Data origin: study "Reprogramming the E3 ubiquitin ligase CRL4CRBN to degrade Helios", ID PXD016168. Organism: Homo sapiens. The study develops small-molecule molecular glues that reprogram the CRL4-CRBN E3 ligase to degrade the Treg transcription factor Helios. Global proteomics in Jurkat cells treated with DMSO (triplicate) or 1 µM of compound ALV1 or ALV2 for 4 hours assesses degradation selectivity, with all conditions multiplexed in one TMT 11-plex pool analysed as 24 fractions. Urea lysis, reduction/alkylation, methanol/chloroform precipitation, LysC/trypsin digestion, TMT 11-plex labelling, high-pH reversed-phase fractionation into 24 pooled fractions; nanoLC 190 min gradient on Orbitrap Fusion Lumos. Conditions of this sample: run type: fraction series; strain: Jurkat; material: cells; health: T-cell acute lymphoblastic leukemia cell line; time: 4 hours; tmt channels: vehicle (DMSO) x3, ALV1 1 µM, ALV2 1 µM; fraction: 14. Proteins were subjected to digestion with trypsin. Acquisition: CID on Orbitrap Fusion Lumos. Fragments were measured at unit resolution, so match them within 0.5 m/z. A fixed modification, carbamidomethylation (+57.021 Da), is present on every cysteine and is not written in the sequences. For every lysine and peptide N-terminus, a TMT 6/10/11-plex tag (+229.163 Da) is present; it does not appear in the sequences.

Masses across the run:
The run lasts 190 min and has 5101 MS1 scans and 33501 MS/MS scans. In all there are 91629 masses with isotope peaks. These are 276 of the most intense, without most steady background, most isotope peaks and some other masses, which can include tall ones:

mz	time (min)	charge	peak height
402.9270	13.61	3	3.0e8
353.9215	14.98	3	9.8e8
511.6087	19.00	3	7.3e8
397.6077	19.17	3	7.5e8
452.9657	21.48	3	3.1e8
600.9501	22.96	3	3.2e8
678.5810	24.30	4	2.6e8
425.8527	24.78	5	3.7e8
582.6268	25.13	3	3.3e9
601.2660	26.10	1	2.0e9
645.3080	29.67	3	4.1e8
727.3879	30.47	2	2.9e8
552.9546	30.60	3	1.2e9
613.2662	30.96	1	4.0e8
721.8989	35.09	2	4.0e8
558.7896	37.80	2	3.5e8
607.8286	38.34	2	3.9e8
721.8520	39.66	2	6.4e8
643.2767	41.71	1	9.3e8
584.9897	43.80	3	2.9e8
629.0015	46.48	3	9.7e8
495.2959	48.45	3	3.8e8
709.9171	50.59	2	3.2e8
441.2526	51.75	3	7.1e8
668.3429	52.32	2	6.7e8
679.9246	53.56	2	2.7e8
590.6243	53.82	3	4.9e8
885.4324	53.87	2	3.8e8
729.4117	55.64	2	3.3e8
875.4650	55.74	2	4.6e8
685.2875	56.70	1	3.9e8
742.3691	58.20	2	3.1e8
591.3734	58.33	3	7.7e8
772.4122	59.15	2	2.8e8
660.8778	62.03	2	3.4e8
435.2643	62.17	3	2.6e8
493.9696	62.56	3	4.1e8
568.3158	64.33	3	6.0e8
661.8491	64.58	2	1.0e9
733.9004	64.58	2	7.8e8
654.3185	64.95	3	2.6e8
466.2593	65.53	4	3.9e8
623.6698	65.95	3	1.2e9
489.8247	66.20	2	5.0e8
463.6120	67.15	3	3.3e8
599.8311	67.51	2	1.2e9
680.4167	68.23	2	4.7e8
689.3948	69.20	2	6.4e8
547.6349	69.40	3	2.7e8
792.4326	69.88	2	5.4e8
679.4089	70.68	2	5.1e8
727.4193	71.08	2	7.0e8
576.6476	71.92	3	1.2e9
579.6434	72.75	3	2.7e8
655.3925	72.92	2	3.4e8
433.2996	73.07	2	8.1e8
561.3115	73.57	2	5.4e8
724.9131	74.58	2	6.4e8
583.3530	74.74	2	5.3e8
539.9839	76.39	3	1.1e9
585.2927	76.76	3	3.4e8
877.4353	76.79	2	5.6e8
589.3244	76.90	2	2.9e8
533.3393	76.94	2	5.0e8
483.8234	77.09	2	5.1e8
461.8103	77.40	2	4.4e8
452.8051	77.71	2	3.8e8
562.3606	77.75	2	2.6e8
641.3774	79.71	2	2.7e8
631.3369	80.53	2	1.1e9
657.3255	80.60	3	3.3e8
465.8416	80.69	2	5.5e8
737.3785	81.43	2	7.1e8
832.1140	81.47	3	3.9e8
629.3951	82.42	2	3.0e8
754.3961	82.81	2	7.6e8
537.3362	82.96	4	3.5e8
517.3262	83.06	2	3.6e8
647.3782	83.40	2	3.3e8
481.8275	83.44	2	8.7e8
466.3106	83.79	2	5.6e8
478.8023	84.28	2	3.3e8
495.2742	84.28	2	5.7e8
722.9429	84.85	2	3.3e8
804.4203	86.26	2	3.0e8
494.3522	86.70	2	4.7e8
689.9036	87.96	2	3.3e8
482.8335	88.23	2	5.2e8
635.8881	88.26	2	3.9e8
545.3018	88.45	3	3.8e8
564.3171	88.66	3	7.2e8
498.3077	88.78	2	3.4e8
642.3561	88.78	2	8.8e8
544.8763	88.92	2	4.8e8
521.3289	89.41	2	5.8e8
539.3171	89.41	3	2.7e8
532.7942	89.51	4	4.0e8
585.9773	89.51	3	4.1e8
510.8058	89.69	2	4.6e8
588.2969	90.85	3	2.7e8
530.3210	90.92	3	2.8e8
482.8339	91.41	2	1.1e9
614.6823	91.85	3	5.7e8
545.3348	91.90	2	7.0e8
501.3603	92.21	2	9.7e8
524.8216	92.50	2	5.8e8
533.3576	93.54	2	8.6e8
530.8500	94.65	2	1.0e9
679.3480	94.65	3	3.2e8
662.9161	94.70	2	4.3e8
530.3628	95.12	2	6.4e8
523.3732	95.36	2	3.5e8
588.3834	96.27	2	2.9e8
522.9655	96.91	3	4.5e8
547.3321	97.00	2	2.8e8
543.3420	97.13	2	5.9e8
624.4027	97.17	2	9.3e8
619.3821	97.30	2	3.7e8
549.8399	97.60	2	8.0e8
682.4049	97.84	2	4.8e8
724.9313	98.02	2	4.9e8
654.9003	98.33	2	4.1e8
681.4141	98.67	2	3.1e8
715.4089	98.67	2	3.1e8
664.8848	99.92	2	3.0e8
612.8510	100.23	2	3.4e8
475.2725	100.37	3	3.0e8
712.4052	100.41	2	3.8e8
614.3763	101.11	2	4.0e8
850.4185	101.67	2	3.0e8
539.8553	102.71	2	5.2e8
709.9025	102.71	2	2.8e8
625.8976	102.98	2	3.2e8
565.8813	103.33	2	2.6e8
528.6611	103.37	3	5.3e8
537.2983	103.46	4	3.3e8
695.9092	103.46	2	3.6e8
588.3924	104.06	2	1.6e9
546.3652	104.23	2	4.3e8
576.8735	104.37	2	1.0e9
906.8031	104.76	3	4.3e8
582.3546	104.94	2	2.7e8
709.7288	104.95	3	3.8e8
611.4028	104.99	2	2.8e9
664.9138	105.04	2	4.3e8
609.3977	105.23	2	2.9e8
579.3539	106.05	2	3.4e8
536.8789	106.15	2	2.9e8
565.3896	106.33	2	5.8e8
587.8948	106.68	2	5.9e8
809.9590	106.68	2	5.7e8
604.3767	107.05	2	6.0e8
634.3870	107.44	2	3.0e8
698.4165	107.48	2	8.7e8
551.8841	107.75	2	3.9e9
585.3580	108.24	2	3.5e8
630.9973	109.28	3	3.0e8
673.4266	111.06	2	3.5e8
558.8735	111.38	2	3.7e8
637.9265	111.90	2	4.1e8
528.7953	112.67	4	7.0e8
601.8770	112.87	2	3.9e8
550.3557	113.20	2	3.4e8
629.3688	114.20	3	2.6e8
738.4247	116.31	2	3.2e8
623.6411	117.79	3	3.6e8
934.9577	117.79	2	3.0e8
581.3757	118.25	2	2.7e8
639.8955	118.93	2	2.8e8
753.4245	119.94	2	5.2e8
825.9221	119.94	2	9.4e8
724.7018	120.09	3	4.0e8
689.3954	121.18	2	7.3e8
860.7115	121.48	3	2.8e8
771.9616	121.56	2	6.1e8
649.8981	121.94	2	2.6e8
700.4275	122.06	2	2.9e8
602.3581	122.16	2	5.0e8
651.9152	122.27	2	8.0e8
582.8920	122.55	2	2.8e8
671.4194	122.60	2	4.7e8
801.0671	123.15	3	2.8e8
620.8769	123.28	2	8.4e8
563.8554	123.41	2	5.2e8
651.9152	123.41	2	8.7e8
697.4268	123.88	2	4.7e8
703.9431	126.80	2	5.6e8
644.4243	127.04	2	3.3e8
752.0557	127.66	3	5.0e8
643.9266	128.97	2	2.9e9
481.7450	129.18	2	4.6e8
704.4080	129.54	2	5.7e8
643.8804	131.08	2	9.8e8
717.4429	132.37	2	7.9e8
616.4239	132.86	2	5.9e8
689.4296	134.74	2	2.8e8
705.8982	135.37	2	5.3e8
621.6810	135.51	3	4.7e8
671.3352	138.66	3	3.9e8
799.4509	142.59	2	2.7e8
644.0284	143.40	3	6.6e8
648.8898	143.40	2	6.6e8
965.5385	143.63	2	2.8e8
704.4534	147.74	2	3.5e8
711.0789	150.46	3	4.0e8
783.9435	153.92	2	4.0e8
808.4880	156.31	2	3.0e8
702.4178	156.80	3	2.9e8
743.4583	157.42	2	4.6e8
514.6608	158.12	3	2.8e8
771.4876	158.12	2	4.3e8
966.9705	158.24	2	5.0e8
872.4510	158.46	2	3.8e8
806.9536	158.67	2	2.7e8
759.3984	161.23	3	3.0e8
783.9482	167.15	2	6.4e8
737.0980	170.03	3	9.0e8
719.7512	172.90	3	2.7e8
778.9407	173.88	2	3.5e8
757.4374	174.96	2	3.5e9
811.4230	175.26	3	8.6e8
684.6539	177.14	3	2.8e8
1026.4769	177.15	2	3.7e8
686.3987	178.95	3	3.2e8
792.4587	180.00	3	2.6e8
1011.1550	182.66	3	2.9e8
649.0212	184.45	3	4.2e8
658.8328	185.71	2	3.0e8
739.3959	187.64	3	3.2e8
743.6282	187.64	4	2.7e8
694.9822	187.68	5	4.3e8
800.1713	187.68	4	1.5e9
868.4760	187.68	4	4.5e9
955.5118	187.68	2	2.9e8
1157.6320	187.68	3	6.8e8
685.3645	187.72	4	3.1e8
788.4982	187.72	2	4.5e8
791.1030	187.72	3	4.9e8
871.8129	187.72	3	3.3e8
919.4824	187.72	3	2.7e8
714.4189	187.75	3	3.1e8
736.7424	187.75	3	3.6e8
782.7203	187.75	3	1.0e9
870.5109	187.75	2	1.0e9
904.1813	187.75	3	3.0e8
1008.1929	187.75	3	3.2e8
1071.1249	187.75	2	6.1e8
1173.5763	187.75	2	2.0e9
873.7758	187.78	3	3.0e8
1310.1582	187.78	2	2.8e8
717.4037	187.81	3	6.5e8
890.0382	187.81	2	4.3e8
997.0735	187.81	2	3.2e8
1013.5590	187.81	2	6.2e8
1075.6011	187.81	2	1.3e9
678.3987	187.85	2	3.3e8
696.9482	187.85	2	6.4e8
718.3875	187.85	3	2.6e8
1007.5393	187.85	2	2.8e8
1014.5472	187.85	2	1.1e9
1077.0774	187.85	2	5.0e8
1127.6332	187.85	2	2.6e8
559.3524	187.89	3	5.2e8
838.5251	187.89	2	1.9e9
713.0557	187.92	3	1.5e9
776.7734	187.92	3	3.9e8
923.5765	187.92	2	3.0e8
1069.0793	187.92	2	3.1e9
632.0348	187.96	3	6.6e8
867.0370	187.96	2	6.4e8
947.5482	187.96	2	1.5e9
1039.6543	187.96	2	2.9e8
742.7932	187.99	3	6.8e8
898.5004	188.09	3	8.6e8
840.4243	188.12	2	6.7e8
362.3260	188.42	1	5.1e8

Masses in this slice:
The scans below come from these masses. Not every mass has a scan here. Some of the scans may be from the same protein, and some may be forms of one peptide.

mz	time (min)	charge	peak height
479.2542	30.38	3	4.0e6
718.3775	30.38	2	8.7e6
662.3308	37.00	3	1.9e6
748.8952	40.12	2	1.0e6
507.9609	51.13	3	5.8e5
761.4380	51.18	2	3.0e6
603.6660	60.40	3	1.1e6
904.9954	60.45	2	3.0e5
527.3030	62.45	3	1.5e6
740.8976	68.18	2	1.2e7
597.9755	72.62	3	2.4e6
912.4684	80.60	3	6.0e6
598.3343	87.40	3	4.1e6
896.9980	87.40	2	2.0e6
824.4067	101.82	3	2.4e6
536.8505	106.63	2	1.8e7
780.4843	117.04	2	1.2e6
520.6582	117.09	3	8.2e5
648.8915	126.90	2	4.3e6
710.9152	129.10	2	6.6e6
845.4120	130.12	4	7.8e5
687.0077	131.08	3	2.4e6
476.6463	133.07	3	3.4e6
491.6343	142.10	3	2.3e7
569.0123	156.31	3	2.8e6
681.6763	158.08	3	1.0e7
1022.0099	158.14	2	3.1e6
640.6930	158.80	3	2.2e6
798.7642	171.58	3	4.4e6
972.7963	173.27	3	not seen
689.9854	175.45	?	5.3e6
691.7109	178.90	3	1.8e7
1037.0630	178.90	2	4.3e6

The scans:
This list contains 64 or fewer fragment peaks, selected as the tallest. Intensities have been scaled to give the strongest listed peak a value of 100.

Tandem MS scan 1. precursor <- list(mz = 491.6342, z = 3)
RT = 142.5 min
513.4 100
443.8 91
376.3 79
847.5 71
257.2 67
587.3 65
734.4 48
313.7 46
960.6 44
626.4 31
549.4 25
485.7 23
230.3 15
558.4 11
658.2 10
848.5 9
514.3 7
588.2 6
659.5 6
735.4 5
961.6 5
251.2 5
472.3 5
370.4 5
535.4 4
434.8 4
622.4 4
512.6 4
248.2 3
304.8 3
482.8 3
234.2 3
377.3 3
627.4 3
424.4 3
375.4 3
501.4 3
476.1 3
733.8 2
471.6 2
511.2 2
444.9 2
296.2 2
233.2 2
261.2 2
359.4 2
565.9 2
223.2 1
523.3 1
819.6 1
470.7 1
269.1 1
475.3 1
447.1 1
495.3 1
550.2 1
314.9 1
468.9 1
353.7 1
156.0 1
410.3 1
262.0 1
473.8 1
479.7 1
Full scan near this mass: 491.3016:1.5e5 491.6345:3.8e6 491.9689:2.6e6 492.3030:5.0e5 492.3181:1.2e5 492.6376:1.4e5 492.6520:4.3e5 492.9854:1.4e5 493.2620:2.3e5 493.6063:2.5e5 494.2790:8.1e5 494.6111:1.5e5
Best hit: IEDFILHK - high, 99%
Peak labels: 257.2 y2²⁺ | 313.7 y3²⁺ | 370.4 y4²⁺ | 376.3 y1 | 377.3 y1 13C | 424.4 b5²⁺ | 443.8 y5²⁺ | 485.7 parent-H2O³⁺ | 501.4 y6²⁺ | 513.4 y2 | 514.3 y2 13C | 549.4 b7²⁺ | 587.3 b3 | 588.2 b3 13C | 626.4 y3 | 627.4 y3 13C | 734.4 b4 | 735.4 b4 13C | 847.5 b5 | 848.5 b5 13C | 960.6 b6 | 961.6 b6 13C

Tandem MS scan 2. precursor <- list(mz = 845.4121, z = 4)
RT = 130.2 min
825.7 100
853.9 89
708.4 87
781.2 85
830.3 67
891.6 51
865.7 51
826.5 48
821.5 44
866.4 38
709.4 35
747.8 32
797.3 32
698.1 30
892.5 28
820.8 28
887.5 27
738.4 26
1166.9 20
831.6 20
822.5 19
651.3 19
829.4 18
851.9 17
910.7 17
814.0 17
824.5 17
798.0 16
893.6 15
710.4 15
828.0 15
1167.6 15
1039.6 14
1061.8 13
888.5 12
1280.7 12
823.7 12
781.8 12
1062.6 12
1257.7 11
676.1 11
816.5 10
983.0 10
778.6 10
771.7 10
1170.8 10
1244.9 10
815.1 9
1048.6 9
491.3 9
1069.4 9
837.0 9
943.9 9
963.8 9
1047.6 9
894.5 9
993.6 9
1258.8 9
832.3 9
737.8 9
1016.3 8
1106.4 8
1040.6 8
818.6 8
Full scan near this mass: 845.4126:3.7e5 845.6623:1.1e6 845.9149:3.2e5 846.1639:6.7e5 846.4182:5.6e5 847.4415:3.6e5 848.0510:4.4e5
Best hit: QLEGTECPLHVVHPPTGEEFALGCGVCR - high, 99%
Peak labels: 491.3 y4 | 651.3 y5 | 698.1 b10²⁺ | 708.4 y6 | 709.4 y6 13C | 781.2 b19³⁺ | 797.3 b12²⁺ | 821.5 y7 | 822.5 y7 13C | 825.7 y15²⁺ | 865.7 b13²⁺ | 887.5 b6 | 888.5 b6 13C | 891.6 b22³⁺ | 892.5 y8 | 893.6 y8 13C | 1039.6 y9 | 1040.6 y9 13C | 1047.6 b7 | 1061.8 y19²⁺ | 1106.4 b18²⁺ | 1166.9 y21²⁺ | 1170.8 b19²⁺ | 1257.7 b9 | 1258.8 b9 13C

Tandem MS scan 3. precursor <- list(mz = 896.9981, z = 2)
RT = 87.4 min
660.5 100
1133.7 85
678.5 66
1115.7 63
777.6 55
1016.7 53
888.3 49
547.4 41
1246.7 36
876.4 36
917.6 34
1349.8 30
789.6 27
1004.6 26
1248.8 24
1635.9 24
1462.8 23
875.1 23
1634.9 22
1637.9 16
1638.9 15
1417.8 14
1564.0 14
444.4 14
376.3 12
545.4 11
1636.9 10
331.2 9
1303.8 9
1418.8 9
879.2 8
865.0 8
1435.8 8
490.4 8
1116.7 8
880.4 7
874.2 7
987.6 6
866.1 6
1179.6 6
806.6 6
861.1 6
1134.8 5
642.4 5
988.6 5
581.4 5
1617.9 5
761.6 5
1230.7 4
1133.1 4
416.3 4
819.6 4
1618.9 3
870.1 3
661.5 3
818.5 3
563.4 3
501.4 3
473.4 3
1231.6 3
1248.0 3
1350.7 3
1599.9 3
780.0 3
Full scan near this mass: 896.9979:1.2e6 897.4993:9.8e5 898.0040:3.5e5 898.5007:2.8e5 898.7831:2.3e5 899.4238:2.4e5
Best hit: TLTDEQVVMGNK - high, 99%
Peak labels: 331.2 b1 | 376.3 y1 | 416.3 a2 | 444.4 b2 | 473.4 y2-NH3 | 490.4 y2 | 545.4 b3 | 547.4 y3 | 642.4 b4-H2O | 660.5 b4 | 678.5 y4 | 761.6 a5 | 777.6 y5 | 789.6 b5 | 876.4 y6 | 888.3 parent-H2O²⁺ | 917.6 b6 | 987.6 y7-NH3 | 1004.6 y7 | 1016.7 b7 | 1115.7 b8 | 1133.7 y8 | 1134.8 y8 13C | 1230.7 y9-H2O | 1246.7 b9 | 1248.8 y9 | 1303.8 b10 | 1349.8 y10 | 1350.7 y10 13C | 1417.8 b11 | 1418.8 b11 13C | 1462.8 y11

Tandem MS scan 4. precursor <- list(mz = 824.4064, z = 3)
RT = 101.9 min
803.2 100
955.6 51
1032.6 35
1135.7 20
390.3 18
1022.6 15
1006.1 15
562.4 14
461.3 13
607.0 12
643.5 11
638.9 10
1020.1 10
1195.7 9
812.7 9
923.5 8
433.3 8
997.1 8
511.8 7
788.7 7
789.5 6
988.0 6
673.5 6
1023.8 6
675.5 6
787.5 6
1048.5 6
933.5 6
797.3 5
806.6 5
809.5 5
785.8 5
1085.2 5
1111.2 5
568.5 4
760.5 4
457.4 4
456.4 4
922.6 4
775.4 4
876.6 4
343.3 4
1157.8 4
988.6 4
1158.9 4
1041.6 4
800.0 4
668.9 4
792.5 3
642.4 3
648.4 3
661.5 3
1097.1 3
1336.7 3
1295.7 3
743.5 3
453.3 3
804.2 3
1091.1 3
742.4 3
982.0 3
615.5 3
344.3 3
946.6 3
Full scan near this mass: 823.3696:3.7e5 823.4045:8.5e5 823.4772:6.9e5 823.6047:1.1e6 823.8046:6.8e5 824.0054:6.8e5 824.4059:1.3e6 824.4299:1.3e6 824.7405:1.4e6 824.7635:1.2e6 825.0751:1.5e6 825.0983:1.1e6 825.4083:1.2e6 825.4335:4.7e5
Best hit: AGDTVSYVICQDGSNLTASQR - high, 99%
Peak labels: 390.3 y3 | 461.3 y4 | 562.4 y5 | 648.4 b10²⁺ | 668.9 y12²⁺ | 673.5 b5 | 675.5 y6 | 760.5 b6 | 876.6 y8 | 923.5 b7 | 933.5 y9 | 955.6 b16²⁺ | 1006.1 b17²⁺ | 1022.6 b8 | 1023.8 b8 13C | 1032.6 b18-H2O²⁺ | 1041.6 b18²⁺ | 1085.2 b19²⁺ | 1135.7 b9 | 1295.7 b10 | 1336.7 y12

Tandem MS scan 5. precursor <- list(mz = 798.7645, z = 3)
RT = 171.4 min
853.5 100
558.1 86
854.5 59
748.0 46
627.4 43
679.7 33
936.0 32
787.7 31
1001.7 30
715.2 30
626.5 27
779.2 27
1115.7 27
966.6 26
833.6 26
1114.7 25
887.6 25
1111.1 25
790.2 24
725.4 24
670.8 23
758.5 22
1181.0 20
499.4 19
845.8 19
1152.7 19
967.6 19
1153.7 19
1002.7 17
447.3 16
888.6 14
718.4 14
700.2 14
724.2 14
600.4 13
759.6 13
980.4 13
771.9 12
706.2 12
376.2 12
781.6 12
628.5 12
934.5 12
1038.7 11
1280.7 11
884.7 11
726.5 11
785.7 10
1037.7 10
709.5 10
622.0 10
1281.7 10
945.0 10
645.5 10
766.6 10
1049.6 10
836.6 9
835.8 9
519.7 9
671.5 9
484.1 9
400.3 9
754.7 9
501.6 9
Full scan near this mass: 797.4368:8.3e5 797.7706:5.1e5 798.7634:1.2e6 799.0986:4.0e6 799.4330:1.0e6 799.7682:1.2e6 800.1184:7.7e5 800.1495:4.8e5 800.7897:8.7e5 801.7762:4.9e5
Best hit: AVVQMENLQDAIGAVNSLHR - high, 99%
Peak labels: 400.3 b2 | 484.1 y9²⁺ | 499.4 b3 | 519.7 y10²⁺ | 558.1 b8²⁺ | 626.5 y5 | 627.4 b4 | 628.5 b4 13C | 679.7 b10²⁺ | 715.2 b11²⁺ | 725.4 y6 | 726.5 y6 13C | 754.7 y14²⁺ | 758.5 b5 | 759.6 b5 13C | 835.8 b14²⁺ | 853.5 y8 | 854.5 y8 13C | 884.7 y16²⁺ | 887.6 b6 | 888.6 b6 13C | 966.6 y9 | 967.6 y9 13C | 1001.7 b7 | 1002.7 b7 13C | 1037.7 y10 | 1114.7 b8 | 1152.7 y11 | 1280.7 y12 | 1281.7 y12 13C

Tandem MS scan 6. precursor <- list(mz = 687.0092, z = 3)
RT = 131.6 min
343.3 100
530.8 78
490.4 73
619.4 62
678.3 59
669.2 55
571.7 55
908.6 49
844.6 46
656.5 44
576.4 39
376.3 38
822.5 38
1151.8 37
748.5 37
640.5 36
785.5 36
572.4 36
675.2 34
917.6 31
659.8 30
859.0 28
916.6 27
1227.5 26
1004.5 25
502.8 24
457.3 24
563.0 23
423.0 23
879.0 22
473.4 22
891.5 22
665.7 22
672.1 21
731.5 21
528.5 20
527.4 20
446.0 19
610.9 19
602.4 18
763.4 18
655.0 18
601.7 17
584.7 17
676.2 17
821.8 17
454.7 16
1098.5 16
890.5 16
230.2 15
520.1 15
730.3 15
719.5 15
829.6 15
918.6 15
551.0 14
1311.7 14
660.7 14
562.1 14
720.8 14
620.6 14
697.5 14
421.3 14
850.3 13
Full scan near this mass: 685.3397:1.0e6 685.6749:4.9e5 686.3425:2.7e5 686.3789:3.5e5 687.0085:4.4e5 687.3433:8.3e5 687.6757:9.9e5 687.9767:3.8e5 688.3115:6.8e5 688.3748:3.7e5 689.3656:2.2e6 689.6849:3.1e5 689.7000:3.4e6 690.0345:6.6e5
Best hit: IPSLGM(+15.99)CFCEENK - high, 99%
Peak labels: 343.3 b1 | 376.3 y1 | 423.0 b6²⁺ | 473.4 y2-NH3 | 490.4 y2 | 502.8 b7²⁺ | 527.4 b3 | 528.5 y6²⁺ | 576.4 b8²⁺ | 602.4 y3-NH3 | 619.4 y3 | 620.6 y3 13C | 640.5 b4 | 656.5 b9²⁺ | 697.5 b5 | 720.8 b10²⁺ | 731.5 y4-NH3 | 748.5 y4 | 785.5 b11²⁺ | 844.6 b6 | 859.0 y12²⁺ | 890.5 y5-H2O | 891.5 y5-NH3 | 908.6 y5 | 1004.5 b7 | 1151.8 b8 | 1311.7 b9

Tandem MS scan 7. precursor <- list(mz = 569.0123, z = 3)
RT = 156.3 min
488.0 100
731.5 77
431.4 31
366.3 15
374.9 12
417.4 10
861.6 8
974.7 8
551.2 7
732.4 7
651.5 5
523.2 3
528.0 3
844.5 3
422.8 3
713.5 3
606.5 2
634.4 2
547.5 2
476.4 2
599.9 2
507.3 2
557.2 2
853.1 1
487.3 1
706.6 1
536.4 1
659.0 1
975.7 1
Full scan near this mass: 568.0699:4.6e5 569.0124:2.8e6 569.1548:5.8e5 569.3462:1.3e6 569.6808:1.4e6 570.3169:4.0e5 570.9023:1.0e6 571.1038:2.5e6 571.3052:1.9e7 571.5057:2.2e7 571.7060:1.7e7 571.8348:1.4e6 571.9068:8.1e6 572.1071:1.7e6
Best hit: LPPGGPLLPSASLTR - fairly high, 90%
Peak labels: 366.3 y7²⁺ | 374.9 b6²⁺ | 431.4 b7²⁺ | 476.4 y4 | 488.0 b8²⁺ | 606.5 b11-H2O²⁺ | 651.5 b5 | 713.5 y7-H2O | 731.5 y7 | 732.4 y7 13C | 844.5 y8 | 861.6 b7 | 974.7 b8 | 975.7 b8 13C

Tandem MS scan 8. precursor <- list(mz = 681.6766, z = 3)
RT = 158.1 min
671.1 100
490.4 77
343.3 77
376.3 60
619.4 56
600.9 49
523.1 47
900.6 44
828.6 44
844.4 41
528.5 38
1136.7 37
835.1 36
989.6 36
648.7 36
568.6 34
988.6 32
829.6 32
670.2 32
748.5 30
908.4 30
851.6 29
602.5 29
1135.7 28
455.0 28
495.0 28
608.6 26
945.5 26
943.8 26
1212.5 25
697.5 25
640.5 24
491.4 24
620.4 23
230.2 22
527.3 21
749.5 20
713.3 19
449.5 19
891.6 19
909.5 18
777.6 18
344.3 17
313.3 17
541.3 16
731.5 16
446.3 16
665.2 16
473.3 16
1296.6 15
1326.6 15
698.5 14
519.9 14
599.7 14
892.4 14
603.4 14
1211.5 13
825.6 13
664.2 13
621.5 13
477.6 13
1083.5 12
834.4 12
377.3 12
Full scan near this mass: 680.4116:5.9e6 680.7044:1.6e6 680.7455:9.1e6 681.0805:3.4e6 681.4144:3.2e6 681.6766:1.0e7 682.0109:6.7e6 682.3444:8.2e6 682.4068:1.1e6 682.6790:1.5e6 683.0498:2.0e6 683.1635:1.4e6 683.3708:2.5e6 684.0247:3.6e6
Relative to scan 6, this peptide measures about 16.00 Da lighter. The peaks in common include scan 6's b4, b5, y1, y2, y3, y4, y5 and y6²⁺. Moved by the same mass, divided by the ion's charge: scan 6's b6 to 828.6, b7 to 988.6, b7²⁺ to 495.0, b8 to 1135.7, b8²⁺ to 568.6.
Best hit: IPSLGMCFCEENK - high, 99%
Peak labels: 343.3 b1 | 376.3 y1 | 377.3 y1 13C | 455.0 y5²⁺ | 473.3 y2-NH3 | 490.4 y2 | 491.4 y2 13C | 495.0 b7²⁺ | 527.3 b3 | 528.5 y6²⁺ | 568.6 b8²⁺ | 608.6 y7²⁺ | 619.4 y3 | 620.4 y3 13C | 640.5 b4 | 648.7 b9²⁺ | 697.5 b5 | 698.5 b5 13C | 731.5 y4-NH3 | 748.5 y4 | 777.6 b11²⁺ | 825.6 b12-H2O²⁺ | 828.6 b6 | 834.4 b12²⁺ | 908.4 y5 | 909.5 y5 13C | 988.6 b7 | 1135.7 b8

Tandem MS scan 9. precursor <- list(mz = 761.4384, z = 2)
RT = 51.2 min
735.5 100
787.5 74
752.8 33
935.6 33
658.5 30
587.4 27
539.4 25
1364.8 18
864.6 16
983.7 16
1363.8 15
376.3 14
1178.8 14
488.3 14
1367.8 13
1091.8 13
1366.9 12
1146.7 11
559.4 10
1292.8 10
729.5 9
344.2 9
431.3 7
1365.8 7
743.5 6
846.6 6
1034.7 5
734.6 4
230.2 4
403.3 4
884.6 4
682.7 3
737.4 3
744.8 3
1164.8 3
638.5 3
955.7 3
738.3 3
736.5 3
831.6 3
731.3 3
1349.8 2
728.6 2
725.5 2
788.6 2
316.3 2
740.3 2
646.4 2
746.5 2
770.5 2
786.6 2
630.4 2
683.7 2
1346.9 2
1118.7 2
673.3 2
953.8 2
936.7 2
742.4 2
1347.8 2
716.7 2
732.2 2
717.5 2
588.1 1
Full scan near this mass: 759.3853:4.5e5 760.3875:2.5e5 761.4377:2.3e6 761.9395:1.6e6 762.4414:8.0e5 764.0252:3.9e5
Best hit: NSGVAEPVYK - high, 99%
Peak labels: 316.3 a1 | 344.2 b1 | 376.3 y1 | 403.3 a2 | 431.3 b2 | 488.3 b3 | 539.4 y2 | 559.4 a4 | 587.4 b4 | 630.4 a5 | 638.5 y3 | 658.5 b5 | 735.5 y4 | 736.5 y4 13C | 752.8 parent-H2O²⁺ | 770.5 b6-NH3 | 787.5 b6 | 788.6 b6 13C | 846.6 y5-H2O | 864.6 y5 | 884.6 b7 | 935.6 y6 | 936.7 y6 13C | 955.7 a8 | 983.7 b8 | 1034.7 y7 | 1091.8 y8 | 1146.7 b9 | 1178.8 y9

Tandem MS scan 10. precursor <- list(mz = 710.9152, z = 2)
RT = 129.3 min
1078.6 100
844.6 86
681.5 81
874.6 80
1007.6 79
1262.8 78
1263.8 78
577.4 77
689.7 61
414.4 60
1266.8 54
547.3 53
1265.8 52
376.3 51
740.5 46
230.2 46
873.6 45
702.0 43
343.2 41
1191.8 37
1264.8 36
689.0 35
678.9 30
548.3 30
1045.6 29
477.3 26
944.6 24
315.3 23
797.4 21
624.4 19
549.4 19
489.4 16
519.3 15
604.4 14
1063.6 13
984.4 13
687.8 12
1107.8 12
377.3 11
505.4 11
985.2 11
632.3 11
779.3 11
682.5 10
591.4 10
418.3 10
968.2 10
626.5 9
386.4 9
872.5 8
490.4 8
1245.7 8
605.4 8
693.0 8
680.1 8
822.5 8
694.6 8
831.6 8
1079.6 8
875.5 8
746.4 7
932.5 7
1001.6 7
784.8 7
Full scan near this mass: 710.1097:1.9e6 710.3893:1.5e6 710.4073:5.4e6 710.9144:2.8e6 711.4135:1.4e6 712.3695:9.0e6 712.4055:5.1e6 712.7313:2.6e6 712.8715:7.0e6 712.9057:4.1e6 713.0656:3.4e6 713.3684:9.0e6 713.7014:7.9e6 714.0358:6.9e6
Best hit: LAYYGFTK - high, 99%
Peak labels: 315.3 a1 | 343.2 b1 | 376.3 y1 | 377.3 y1 13C | 386.4 a2 | 414.4 b2 | 477.3 y2 | 577.4 b3 | 624.4 y3 | 681.5 y4 | 682.5 y4 13C | 702.0 parent-H2O²⁺ | 740.5 b4 | 797.4 b5 | 844.6 y5 | 944.6 b6 | 1007.6 y6 | 1045.6 b7 | 1078.6 y7 | 1079.6 y7 13C

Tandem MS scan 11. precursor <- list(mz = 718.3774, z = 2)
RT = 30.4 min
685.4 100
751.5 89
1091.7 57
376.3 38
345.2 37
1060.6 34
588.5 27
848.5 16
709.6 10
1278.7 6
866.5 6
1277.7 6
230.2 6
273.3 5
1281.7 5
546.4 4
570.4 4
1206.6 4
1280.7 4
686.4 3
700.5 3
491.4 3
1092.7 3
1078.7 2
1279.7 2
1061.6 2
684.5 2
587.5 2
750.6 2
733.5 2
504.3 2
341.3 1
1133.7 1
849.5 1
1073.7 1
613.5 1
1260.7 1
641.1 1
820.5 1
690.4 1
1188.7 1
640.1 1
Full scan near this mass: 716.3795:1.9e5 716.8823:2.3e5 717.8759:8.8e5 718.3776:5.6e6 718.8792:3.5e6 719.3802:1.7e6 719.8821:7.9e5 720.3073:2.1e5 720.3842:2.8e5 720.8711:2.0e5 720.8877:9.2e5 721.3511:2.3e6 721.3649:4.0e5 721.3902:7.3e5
Best hit: DPQDYPDK - high, 99%
Peak labels: 345.2 b1 | 376.3 y1 | 491.4 y2 | 546.4 y7²⁺ | 588.5 y3 | 685.4 b4 | 686.4 b4 13C | 709.6 parent-H2O²⁺ | 733.5 y4-H2O | 751.5 y4 | 848.5 b5 | 866.5 y5 | 1060.6 b7 | 1061.6 b7 13C | 1073.7 y7-H2O | 1091.7 y7 | 1092.7 y7 13C

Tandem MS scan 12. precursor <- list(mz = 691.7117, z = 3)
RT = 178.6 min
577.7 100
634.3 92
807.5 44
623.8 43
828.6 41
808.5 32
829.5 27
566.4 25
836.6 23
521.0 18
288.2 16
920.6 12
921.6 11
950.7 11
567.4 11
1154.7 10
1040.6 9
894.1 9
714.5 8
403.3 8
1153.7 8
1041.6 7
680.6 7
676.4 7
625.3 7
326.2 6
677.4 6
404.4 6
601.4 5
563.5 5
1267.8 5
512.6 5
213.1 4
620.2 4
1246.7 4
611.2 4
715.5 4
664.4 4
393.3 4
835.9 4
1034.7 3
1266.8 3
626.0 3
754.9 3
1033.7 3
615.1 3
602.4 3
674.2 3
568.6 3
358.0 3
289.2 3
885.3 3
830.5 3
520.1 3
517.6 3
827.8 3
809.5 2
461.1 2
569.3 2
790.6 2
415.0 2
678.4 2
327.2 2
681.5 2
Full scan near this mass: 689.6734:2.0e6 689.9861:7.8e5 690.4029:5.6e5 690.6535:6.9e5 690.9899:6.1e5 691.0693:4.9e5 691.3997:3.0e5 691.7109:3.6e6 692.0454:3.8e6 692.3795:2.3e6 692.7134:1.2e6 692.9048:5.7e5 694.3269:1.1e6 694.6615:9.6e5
Best hit: QQDLNPDLILQYDIR - high, 99%
Peak labels: 288.2 y2 | 403.3 y3 | 461.1 y7²⁺ | 517.6 y8²⁺ | 521.0 b7²⁺ | 566.4 y4 | 567.4 y4 13C | 577.7 b8²⁺ | 601.4 b3 | 623.8 y10²⁺ | 634.3 b9²⁺ | 676.4 y5-H2O | 680.6 y11²⁺ | 714.5 b4 | 715.5 b4 13C | 790.6 y6-NH3 | 807.5 y6 | 828.6 b5 | 829.5 b5 13C | 920.6 y7 | 1033.7 y8 | 1040.6 b7 | 1153.7 b8 | 1266.8 b9

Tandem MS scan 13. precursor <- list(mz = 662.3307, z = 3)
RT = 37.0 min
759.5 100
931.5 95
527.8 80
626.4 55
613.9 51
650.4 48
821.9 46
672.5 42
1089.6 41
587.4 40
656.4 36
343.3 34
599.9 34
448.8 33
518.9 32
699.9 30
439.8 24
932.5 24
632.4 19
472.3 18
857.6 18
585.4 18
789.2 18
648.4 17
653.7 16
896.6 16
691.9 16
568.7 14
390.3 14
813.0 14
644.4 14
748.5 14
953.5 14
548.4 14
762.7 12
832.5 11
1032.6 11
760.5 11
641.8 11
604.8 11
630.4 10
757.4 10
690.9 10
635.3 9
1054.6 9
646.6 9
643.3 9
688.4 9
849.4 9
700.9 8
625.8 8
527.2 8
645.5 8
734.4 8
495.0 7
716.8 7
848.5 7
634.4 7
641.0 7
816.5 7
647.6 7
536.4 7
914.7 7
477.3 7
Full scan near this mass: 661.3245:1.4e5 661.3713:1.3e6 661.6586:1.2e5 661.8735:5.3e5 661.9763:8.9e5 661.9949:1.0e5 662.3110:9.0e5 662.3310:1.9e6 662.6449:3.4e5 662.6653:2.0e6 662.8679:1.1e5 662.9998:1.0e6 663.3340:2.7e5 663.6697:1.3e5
Best hit: LEDTAGDTGHSSLEAPR - high, 99%
Peak labels: 343.3 y3 | 439.8 y8-H2O²⁺ | 448.8 y8²⁺ | 472.3 y4 or b2 | 477.3 y9²⁺ | 527.8 y10²⁺ | 536.4 b9-H2O²⁺ | 585.4 y5 | 587.4 b3 | 613.9 y12²⁺ or b10²⁺ | 648.4 b11-H2O²⁺ | 656.4 parent-H2O³⁺ | 672.5 y6 | 688.4 b4 | 699.9 y14²⁺ | 748.5 b13-H2O²⁺ or y15-H2O²⁺ | 757.4 y15²⁺ or b13²⁺ | 759.5 y7 or b5 | 813.0 b14-H2O²⁺ or y16-H2O²⁺ | 816.5 b6 | 821.9 y16²⁺ or b14²⁺ | 848.5 b15-H2O²⁺ | 857.6 b15²⁺ | 896.6 y8 | 931.5 b7 | 932.5 b7 13C | 953.5 y9 | 1032.6 b8 | 1054.6 y10 | 1089.6 b9

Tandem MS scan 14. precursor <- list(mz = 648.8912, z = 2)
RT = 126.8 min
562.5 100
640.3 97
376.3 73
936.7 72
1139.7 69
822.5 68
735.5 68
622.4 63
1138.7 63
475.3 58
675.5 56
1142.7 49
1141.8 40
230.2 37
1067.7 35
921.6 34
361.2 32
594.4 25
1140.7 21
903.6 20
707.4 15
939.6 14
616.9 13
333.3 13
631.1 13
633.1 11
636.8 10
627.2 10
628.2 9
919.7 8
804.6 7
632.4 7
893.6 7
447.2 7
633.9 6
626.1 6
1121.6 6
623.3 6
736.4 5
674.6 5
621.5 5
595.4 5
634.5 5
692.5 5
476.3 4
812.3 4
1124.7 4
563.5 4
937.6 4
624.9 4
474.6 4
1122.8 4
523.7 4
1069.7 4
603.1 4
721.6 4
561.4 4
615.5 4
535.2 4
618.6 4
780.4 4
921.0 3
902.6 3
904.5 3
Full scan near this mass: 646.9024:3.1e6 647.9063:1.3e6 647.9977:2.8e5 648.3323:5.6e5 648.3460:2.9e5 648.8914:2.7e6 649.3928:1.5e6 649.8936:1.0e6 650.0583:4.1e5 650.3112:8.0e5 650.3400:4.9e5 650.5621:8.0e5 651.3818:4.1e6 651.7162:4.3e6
Best hit: MNFISVK - high, 99%
Peak labels: 333.3 a1 | 361.2 b1 | 376.3 y1 | 447.2 a2 | 475.3 b2 or y2 | 562.5 y3 | 563.5 y3 13C | 594.4 a3 | 622.4 b3 | 623.3 b3 13C | 640.3 parent-H2O²⁺ | 675.5 y4 | 707.4 a4 | 735.5 b4 | 736.4 b4 13C | 822.5 y5 or b5 | 893.6 a6 | 903.6 b6-H2O | 919.7 y6-NH3 | 921.6 b6 | 936.7 y6 | 937.6 y6 13C

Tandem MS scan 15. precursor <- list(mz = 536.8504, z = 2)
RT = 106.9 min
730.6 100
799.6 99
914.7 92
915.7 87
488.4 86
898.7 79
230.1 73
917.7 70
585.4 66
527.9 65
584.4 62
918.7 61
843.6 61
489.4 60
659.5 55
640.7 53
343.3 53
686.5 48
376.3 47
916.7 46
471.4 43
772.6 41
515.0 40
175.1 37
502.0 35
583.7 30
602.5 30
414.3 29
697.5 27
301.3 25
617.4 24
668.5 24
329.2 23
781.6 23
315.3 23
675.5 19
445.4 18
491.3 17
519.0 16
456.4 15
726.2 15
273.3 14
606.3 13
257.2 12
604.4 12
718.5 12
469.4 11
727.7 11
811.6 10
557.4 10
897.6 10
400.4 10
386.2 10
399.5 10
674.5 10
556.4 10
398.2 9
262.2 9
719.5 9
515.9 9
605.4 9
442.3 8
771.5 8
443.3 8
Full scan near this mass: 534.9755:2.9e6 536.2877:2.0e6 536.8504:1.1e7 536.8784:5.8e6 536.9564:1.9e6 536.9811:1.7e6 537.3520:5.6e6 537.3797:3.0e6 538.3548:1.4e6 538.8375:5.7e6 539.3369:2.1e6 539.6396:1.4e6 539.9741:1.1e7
Best hit: LIETIVR - high, 99%
Peak labels: 175.1 y1 | 315.3 a1 | 343.3 b1 | 456.4 b2 | 488.4 y4 | 527.9 parent-H2O²⁺ | 557.4 a3 | 585.4 b3 | 617.4 y5 | 668.5 b4-H2O | 686.5 b4 | 730.6 y6 | 771.5 a5 | 781.6 b5-H2O | 799.6 b5 | 898.7 b6

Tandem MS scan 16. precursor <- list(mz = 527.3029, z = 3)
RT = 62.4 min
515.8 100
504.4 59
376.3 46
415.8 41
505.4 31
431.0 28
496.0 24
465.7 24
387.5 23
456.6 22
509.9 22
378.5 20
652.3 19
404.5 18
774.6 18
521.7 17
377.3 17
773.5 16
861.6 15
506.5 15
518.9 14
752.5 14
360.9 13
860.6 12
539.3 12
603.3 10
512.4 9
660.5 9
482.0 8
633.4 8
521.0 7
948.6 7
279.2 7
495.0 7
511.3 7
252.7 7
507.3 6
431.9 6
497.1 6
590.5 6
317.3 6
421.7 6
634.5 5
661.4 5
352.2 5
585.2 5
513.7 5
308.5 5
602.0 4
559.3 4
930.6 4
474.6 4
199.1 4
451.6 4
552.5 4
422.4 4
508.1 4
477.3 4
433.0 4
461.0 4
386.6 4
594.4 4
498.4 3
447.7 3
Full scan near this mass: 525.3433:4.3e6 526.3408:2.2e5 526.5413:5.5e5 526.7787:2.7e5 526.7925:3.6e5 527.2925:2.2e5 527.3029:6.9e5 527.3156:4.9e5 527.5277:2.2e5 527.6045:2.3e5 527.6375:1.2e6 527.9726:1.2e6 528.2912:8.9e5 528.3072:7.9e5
Best hit: SLETLSSEQK - high, 99%
Peak labels: 317.3 b1 | 360.9 y4²⁺ | 376.3 y1 | 377.3 y1 13C | 378.5 b5-H2O²⁺ | 387.5 b5²⁺ | 404.5 y5²⁺ | 431.0 b6²⁺ | 461.0 y6²⁺ | 504.4 y2 | 511.3 y7²⁺ | 521.7 parent-H2O³⁺ | 559.3 b3 | 603.3 b9²⁺ | 633.4 y3 | 660.5 b4 | 773.5 b5 | 860.6 b6

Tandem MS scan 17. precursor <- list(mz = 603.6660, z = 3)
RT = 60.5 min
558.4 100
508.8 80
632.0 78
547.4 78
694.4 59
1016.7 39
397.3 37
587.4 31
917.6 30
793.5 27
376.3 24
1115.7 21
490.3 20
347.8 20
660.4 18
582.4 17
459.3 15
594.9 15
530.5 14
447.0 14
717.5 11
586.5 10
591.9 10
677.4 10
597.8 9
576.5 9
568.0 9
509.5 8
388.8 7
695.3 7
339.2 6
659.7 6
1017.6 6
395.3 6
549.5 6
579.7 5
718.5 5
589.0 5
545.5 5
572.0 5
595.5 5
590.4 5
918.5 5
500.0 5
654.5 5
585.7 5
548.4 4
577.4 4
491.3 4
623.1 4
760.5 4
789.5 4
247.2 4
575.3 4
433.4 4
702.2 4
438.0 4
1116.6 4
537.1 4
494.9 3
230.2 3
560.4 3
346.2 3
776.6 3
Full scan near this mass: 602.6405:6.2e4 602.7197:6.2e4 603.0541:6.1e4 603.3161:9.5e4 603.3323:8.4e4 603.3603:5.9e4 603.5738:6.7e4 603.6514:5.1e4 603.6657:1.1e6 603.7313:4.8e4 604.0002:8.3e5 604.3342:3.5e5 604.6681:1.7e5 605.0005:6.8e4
Against scan 3, this peptide measures about 15.99 Da heavier. Shared peaks include scan 3's b4, b5, b6, b7, b8, y1, y2 and y3. Shifted by that mass: that scan's y4 to 694.4, y5 to 793.5.
Best hit: TLTDEQVVM(+15.99)GNK - high, 99%
Peak labels: 347.8 y4²⁺ | 376.3 y1 | 397.3 y5²⁺ | 447.0 y6²⁺ | 459.3 b6²⁺ | 490.3 y2 | 491.3 y2 13C | 508.8 b7²⁺ | 545.5 b3 | 547.4 y3 | 548.4 y3 13C | 558.4 b8²⁺ | 575.3 y8²⁺ | 597.8 parent-H2O³⁺ | 632.0 b9²⁺ | 660.4 b4 | 677.4 y4-NH3 | 694.4 y4 | 695.3 y4 13C | 717.5 b11²⁺ | 789.5 b5 | 793.5 y5 | 917.6 b6 | 918.5 b6 13C | 1016.7 b7 | 1017.6 b7 13C | 1115.7 b8 | 1116.6 b8 13C

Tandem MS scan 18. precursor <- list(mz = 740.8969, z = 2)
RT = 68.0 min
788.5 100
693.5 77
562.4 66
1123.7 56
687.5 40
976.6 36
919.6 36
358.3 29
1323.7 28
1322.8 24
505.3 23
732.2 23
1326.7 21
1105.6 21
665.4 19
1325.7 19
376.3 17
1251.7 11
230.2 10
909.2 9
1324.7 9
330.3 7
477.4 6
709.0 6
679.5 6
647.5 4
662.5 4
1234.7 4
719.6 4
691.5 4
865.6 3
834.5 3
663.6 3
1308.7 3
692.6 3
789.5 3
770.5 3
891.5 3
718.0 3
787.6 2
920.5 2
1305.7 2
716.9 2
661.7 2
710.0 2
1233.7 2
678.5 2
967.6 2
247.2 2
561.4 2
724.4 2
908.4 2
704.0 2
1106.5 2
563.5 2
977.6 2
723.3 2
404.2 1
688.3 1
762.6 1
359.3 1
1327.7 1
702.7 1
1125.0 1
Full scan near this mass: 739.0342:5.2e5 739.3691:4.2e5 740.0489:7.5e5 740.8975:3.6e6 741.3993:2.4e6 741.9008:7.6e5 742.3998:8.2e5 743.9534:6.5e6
Best hit: QFGMPEGEK - high, 99%
Peak labels: 330.3 a1 | 358.3 b1 | 376.3 y1 | 477.4 a2 | 505.3 b2 or y2 | 562.4 y3 or b3 | 665.4 a4 | 691.5 y4 | 693.5 b4 | 732.2 parent-H2O²⁺ | 770.5 y5-H2O | 788.5 y5 | 789.5 y5 13C | 891.5 a6 | 919.6 y6 | 920.5 y6 13C | 976.6 y7 | 977.6 y7 13C | 1105.6 b8 | 1106.5 b8 13C | 1123.7 y8

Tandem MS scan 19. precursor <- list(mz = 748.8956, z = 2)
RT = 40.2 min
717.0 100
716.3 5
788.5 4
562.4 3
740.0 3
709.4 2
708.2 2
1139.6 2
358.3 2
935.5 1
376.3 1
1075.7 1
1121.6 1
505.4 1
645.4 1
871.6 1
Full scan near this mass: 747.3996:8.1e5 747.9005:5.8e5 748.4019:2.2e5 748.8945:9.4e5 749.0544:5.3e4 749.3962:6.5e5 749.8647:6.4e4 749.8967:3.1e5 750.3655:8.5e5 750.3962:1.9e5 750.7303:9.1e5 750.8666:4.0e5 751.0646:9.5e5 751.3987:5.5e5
Best hit: QFGM(+15.99)PEGEK - fairly high, 90%
Peak labels: 376.3 y1 | 709.4 b4 | 740.0 parent-H2O²⁺ | 935.5 b6

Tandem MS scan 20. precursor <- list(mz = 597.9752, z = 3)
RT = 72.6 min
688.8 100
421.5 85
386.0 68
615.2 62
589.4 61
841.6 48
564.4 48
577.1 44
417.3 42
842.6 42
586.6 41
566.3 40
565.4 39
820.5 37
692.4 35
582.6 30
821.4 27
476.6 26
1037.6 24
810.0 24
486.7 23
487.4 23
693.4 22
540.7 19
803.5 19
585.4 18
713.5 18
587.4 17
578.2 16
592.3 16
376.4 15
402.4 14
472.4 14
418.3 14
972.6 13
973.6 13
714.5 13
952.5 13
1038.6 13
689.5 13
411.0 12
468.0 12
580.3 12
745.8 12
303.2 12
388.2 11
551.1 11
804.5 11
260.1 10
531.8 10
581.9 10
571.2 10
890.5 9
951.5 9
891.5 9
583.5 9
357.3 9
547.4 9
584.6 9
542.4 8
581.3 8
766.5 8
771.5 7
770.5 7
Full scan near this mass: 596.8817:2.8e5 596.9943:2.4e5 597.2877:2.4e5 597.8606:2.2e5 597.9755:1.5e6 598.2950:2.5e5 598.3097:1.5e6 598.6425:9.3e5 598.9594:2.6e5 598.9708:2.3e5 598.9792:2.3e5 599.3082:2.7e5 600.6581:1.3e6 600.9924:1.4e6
Best hit: NQLQGAMQQFNQR - high, 99%
Peak labels: 303.2 y2 | 411.0 y6²⁺ | 417.3 y3 | 418.3 y3 13C | 421.5 b6²⁺ | 472.4 b2 | 476.6 y7²⁺ | 551.1 b8²⁺ | 564.4 y4 | 585.4 b3 | 592.3 parent-H2O³⁺ | 615.2 b9²⁺ | 688.8 b10²⁺ | 692.4 y5 | 713.5 b4 | 770.5 b5 | 820.5 y6 | 841.6 b6 | 951.5 y7 | 972.6 b7

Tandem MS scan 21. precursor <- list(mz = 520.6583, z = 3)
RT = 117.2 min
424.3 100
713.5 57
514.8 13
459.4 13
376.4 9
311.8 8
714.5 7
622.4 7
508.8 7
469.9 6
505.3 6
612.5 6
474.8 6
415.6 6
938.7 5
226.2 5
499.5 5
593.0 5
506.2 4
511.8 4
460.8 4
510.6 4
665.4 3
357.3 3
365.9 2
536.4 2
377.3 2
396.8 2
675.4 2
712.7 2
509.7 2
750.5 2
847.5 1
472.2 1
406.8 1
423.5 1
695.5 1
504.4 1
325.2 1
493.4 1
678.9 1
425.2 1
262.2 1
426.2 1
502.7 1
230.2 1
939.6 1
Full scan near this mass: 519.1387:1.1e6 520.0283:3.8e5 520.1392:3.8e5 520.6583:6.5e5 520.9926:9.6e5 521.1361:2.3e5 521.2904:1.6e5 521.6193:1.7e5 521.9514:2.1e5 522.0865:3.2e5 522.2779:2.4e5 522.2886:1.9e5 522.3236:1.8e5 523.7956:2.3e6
Best hit: LVGITPQVM(+15.99)K - high, 99%
Peak labels: 311.8 y3²⁺ | 357.3 b5²⁺ | 376.4 y1 | 377.3 y1 13C | 424.3 y5²⁺ | 469.9 b7²⁺ | 474.8 y6²⁺ | 499.5 b3 | 505.3 y2-H2O | 514.8 parent-H2O³⁺ | 593.0 b9²⁺ | 612.5 b4 | 622.4 y3 | 713.5 b5 | 714.5 b5 13C | 847.5 y5 | 938.7 b7 | 939.6 b7 13C

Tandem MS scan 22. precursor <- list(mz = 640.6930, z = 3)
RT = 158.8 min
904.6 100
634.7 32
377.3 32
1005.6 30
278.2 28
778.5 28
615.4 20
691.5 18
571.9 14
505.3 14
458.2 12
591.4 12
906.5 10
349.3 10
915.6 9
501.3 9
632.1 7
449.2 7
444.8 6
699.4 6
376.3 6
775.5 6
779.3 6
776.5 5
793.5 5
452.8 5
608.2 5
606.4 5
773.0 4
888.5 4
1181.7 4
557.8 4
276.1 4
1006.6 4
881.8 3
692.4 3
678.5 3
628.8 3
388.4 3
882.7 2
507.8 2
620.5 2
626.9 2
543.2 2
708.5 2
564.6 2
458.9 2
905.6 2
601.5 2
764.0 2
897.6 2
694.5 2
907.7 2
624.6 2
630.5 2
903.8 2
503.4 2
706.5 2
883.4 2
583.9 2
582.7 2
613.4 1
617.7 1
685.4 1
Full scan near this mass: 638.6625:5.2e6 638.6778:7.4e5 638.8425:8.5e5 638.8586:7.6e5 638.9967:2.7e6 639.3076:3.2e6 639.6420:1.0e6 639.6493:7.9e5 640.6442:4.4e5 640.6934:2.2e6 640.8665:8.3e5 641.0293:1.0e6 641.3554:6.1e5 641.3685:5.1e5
Best hit: EFSLSIVHSWEK - high, 99%
Peak labels: 376.3 y1 | 444.8 b6-H2O²⁺ | 458.2 y5²⁺ | 505.3 y2 | 507.8 y6²⁺ | 564.6 y7²⁺ | 571.9 b8²⁺ | 606.4 b9-H2O²⁺ | 615.4 b9²⁺ | 634.7 parent-H2O³⁺ | 691.5 y3 | 692.4 y3 13C | 706.5 b4 | 764.0 b11-H2O²⁺ | 775.5 b5-H2O | 778.5 y4 | 779.3 y4 13C | 793.5 b5 | 906.5 b6 | 907.7 b6 13C | 915.6 y5 | 1005.6 b7 | 1006.6 b7 13C

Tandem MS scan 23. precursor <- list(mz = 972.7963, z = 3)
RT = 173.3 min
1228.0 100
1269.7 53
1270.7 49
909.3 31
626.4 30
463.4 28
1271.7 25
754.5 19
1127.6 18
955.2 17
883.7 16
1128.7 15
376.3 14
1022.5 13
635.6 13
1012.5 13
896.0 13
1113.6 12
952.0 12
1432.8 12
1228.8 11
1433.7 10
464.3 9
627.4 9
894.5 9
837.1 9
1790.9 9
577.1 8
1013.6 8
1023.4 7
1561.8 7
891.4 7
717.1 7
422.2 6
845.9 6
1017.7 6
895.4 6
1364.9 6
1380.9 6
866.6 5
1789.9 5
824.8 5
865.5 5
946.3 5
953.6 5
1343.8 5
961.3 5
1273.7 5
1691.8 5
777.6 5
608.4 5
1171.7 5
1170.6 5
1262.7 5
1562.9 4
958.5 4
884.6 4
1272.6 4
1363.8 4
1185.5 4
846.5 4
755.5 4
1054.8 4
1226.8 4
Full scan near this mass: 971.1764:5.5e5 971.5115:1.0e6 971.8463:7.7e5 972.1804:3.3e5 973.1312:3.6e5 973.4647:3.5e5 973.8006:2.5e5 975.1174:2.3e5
Best hit: YEVEDFTGVYEEVDEEQYSK - high, 99%
Peak labels: 376.3 y1 | 463.4 y2 | 464.3 y2 13C | 608.4 y3-H2O | 626.4 y3 | 627.4 y3 13C | 635.6 b9²⁺ | 717.1 b10²⁺ | 754.5 y4 | 755.5 y4 13C | 837.1 b12-H2O²⁺ | 845.9 b12²⁺ | 883.7 y5 | 884.6 y5 13C | 1012.5 y6 or b6 | 1113.6 b7 | 1127.6 y7 | 1128.7 y7 13C | 1170.6 b8 | 1226.8 y8 | 1228.0 b18²⁺ | 1269.7 b9 | 1270.7 b9 13C | 1432.8 b10 | 1433.7 b10 13C | 1561.8 b11 | 1562.9 b11 13C | 1789.9 b13

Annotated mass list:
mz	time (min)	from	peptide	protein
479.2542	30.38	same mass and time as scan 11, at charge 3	DPQDYPDK	POLA1
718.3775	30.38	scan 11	DPQDYPDK	POLA1
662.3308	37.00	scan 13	LEDTAGDTGHSSLEAPR	CTIF
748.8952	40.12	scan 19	QFGM(+15.99)PEGEK	TBC1D9B
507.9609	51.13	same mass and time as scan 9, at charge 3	NSGVAEPVYK	MARF1
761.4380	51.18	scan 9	NSGVAEPVYK	MARF1
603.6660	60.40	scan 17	TLTDEQVVM(+15.99)GNK	VPS8
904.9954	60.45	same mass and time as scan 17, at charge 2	TLTDEQVVM(+15.99)GNK	VPS8
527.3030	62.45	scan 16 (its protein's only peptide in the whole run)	SLETLSSEQK	WDR35 (rests on one peptide)
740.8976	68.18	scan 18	QFGMPEGEK	TBC1D9B
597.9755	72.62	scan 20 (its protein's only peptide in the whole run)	NQLQGAMQQFNQR	WWP1 (rests on one peptide)
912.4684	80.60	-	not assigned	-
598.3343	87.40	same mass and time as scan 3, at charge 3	TLTDEQVVMGNK	VPS8
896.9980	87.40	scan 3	TLTDEQVVMGNK	VPS8
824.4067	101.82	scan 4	AGDTVSYVICQDGSNLTASQR	POLA1
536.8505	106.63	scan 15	LIETIVR	RPAP1
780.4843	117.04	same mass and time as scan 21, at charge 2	LVGITPQVM(+15.99)K	VPS8
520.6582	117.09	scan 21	LVGITPQVM(+15.99)K	VPS8
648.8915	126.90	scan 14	MNFISVK	PEX1
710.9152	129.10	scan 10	LAYYGFTK	MARF1
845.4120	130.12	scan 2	QLEGTECPLHVVHPPTGEEFALGCGVCR	MYCBP2
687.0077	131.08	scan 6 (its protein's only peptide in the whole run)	IPSLGM(+15.99)CFCEENK	UBASH3A (rests on one peptide)
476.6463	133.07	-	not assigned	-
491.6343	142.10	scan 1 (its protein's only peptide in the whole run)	IEDFILHK	PRKCQ (rests on one peptide)
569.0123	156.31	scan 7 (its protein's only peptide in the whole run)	LPPGGPLLPSASLTR	CRTC1 (rests on one peptide)
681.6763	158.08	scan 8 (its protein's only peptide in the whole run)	IPSLGMCFCEENK	UBASH3A (rests on one peptide)
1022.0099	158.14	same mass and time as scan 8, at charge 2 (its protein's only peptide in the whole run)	IPSLGMCFCEENK	UBASH3A (rests on one peptide)
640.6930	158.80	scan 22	EFSLSIVHSWEK	PEX1
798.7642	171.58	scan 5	AVVQMENLQDAIGAVNSLHR	MARF1
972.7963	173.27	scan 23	YEVEDFTGVYEEVDEEQYSK	POLA1
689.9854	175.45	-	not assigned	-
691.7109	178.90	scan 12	QQDLNPDLILQYDIR	POLA1
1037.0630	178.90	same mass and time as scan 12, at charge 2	QQDLNPDLILQYDIR	POLA1

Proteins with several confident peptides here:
- Scans 3, 17 and 21: 2 peptides of Vacuolar protein sorting-associated protein 8 homolog (VPS8, Q8N3P4). These scans cover residues 628-637 and 713-724 of its 1428 residues.
- Scans 4, 11, 12 and 23: 4 peptides of DNA polymerase alpha catalytic subunit (POLA1, P09884). These scans cover residues 49-68, 931-945, 1142-1149 and 1171-1191 of its 1462 residues.
- Scans 5, 9 and 10: 3 peptides of Meiosis regulator and mRNA stability factor 1 (MARF1, Q9Y4F3). These scans cover residues 691-700, 836-855 and 1298-1305 of its 1742 residues.
- Scans 14 and 22: 2 peptides of Peroxisomal ATPase PEX1 (PEX1, O43933). These scans cover residues 498-509 and 900-906 of its 1283 residues.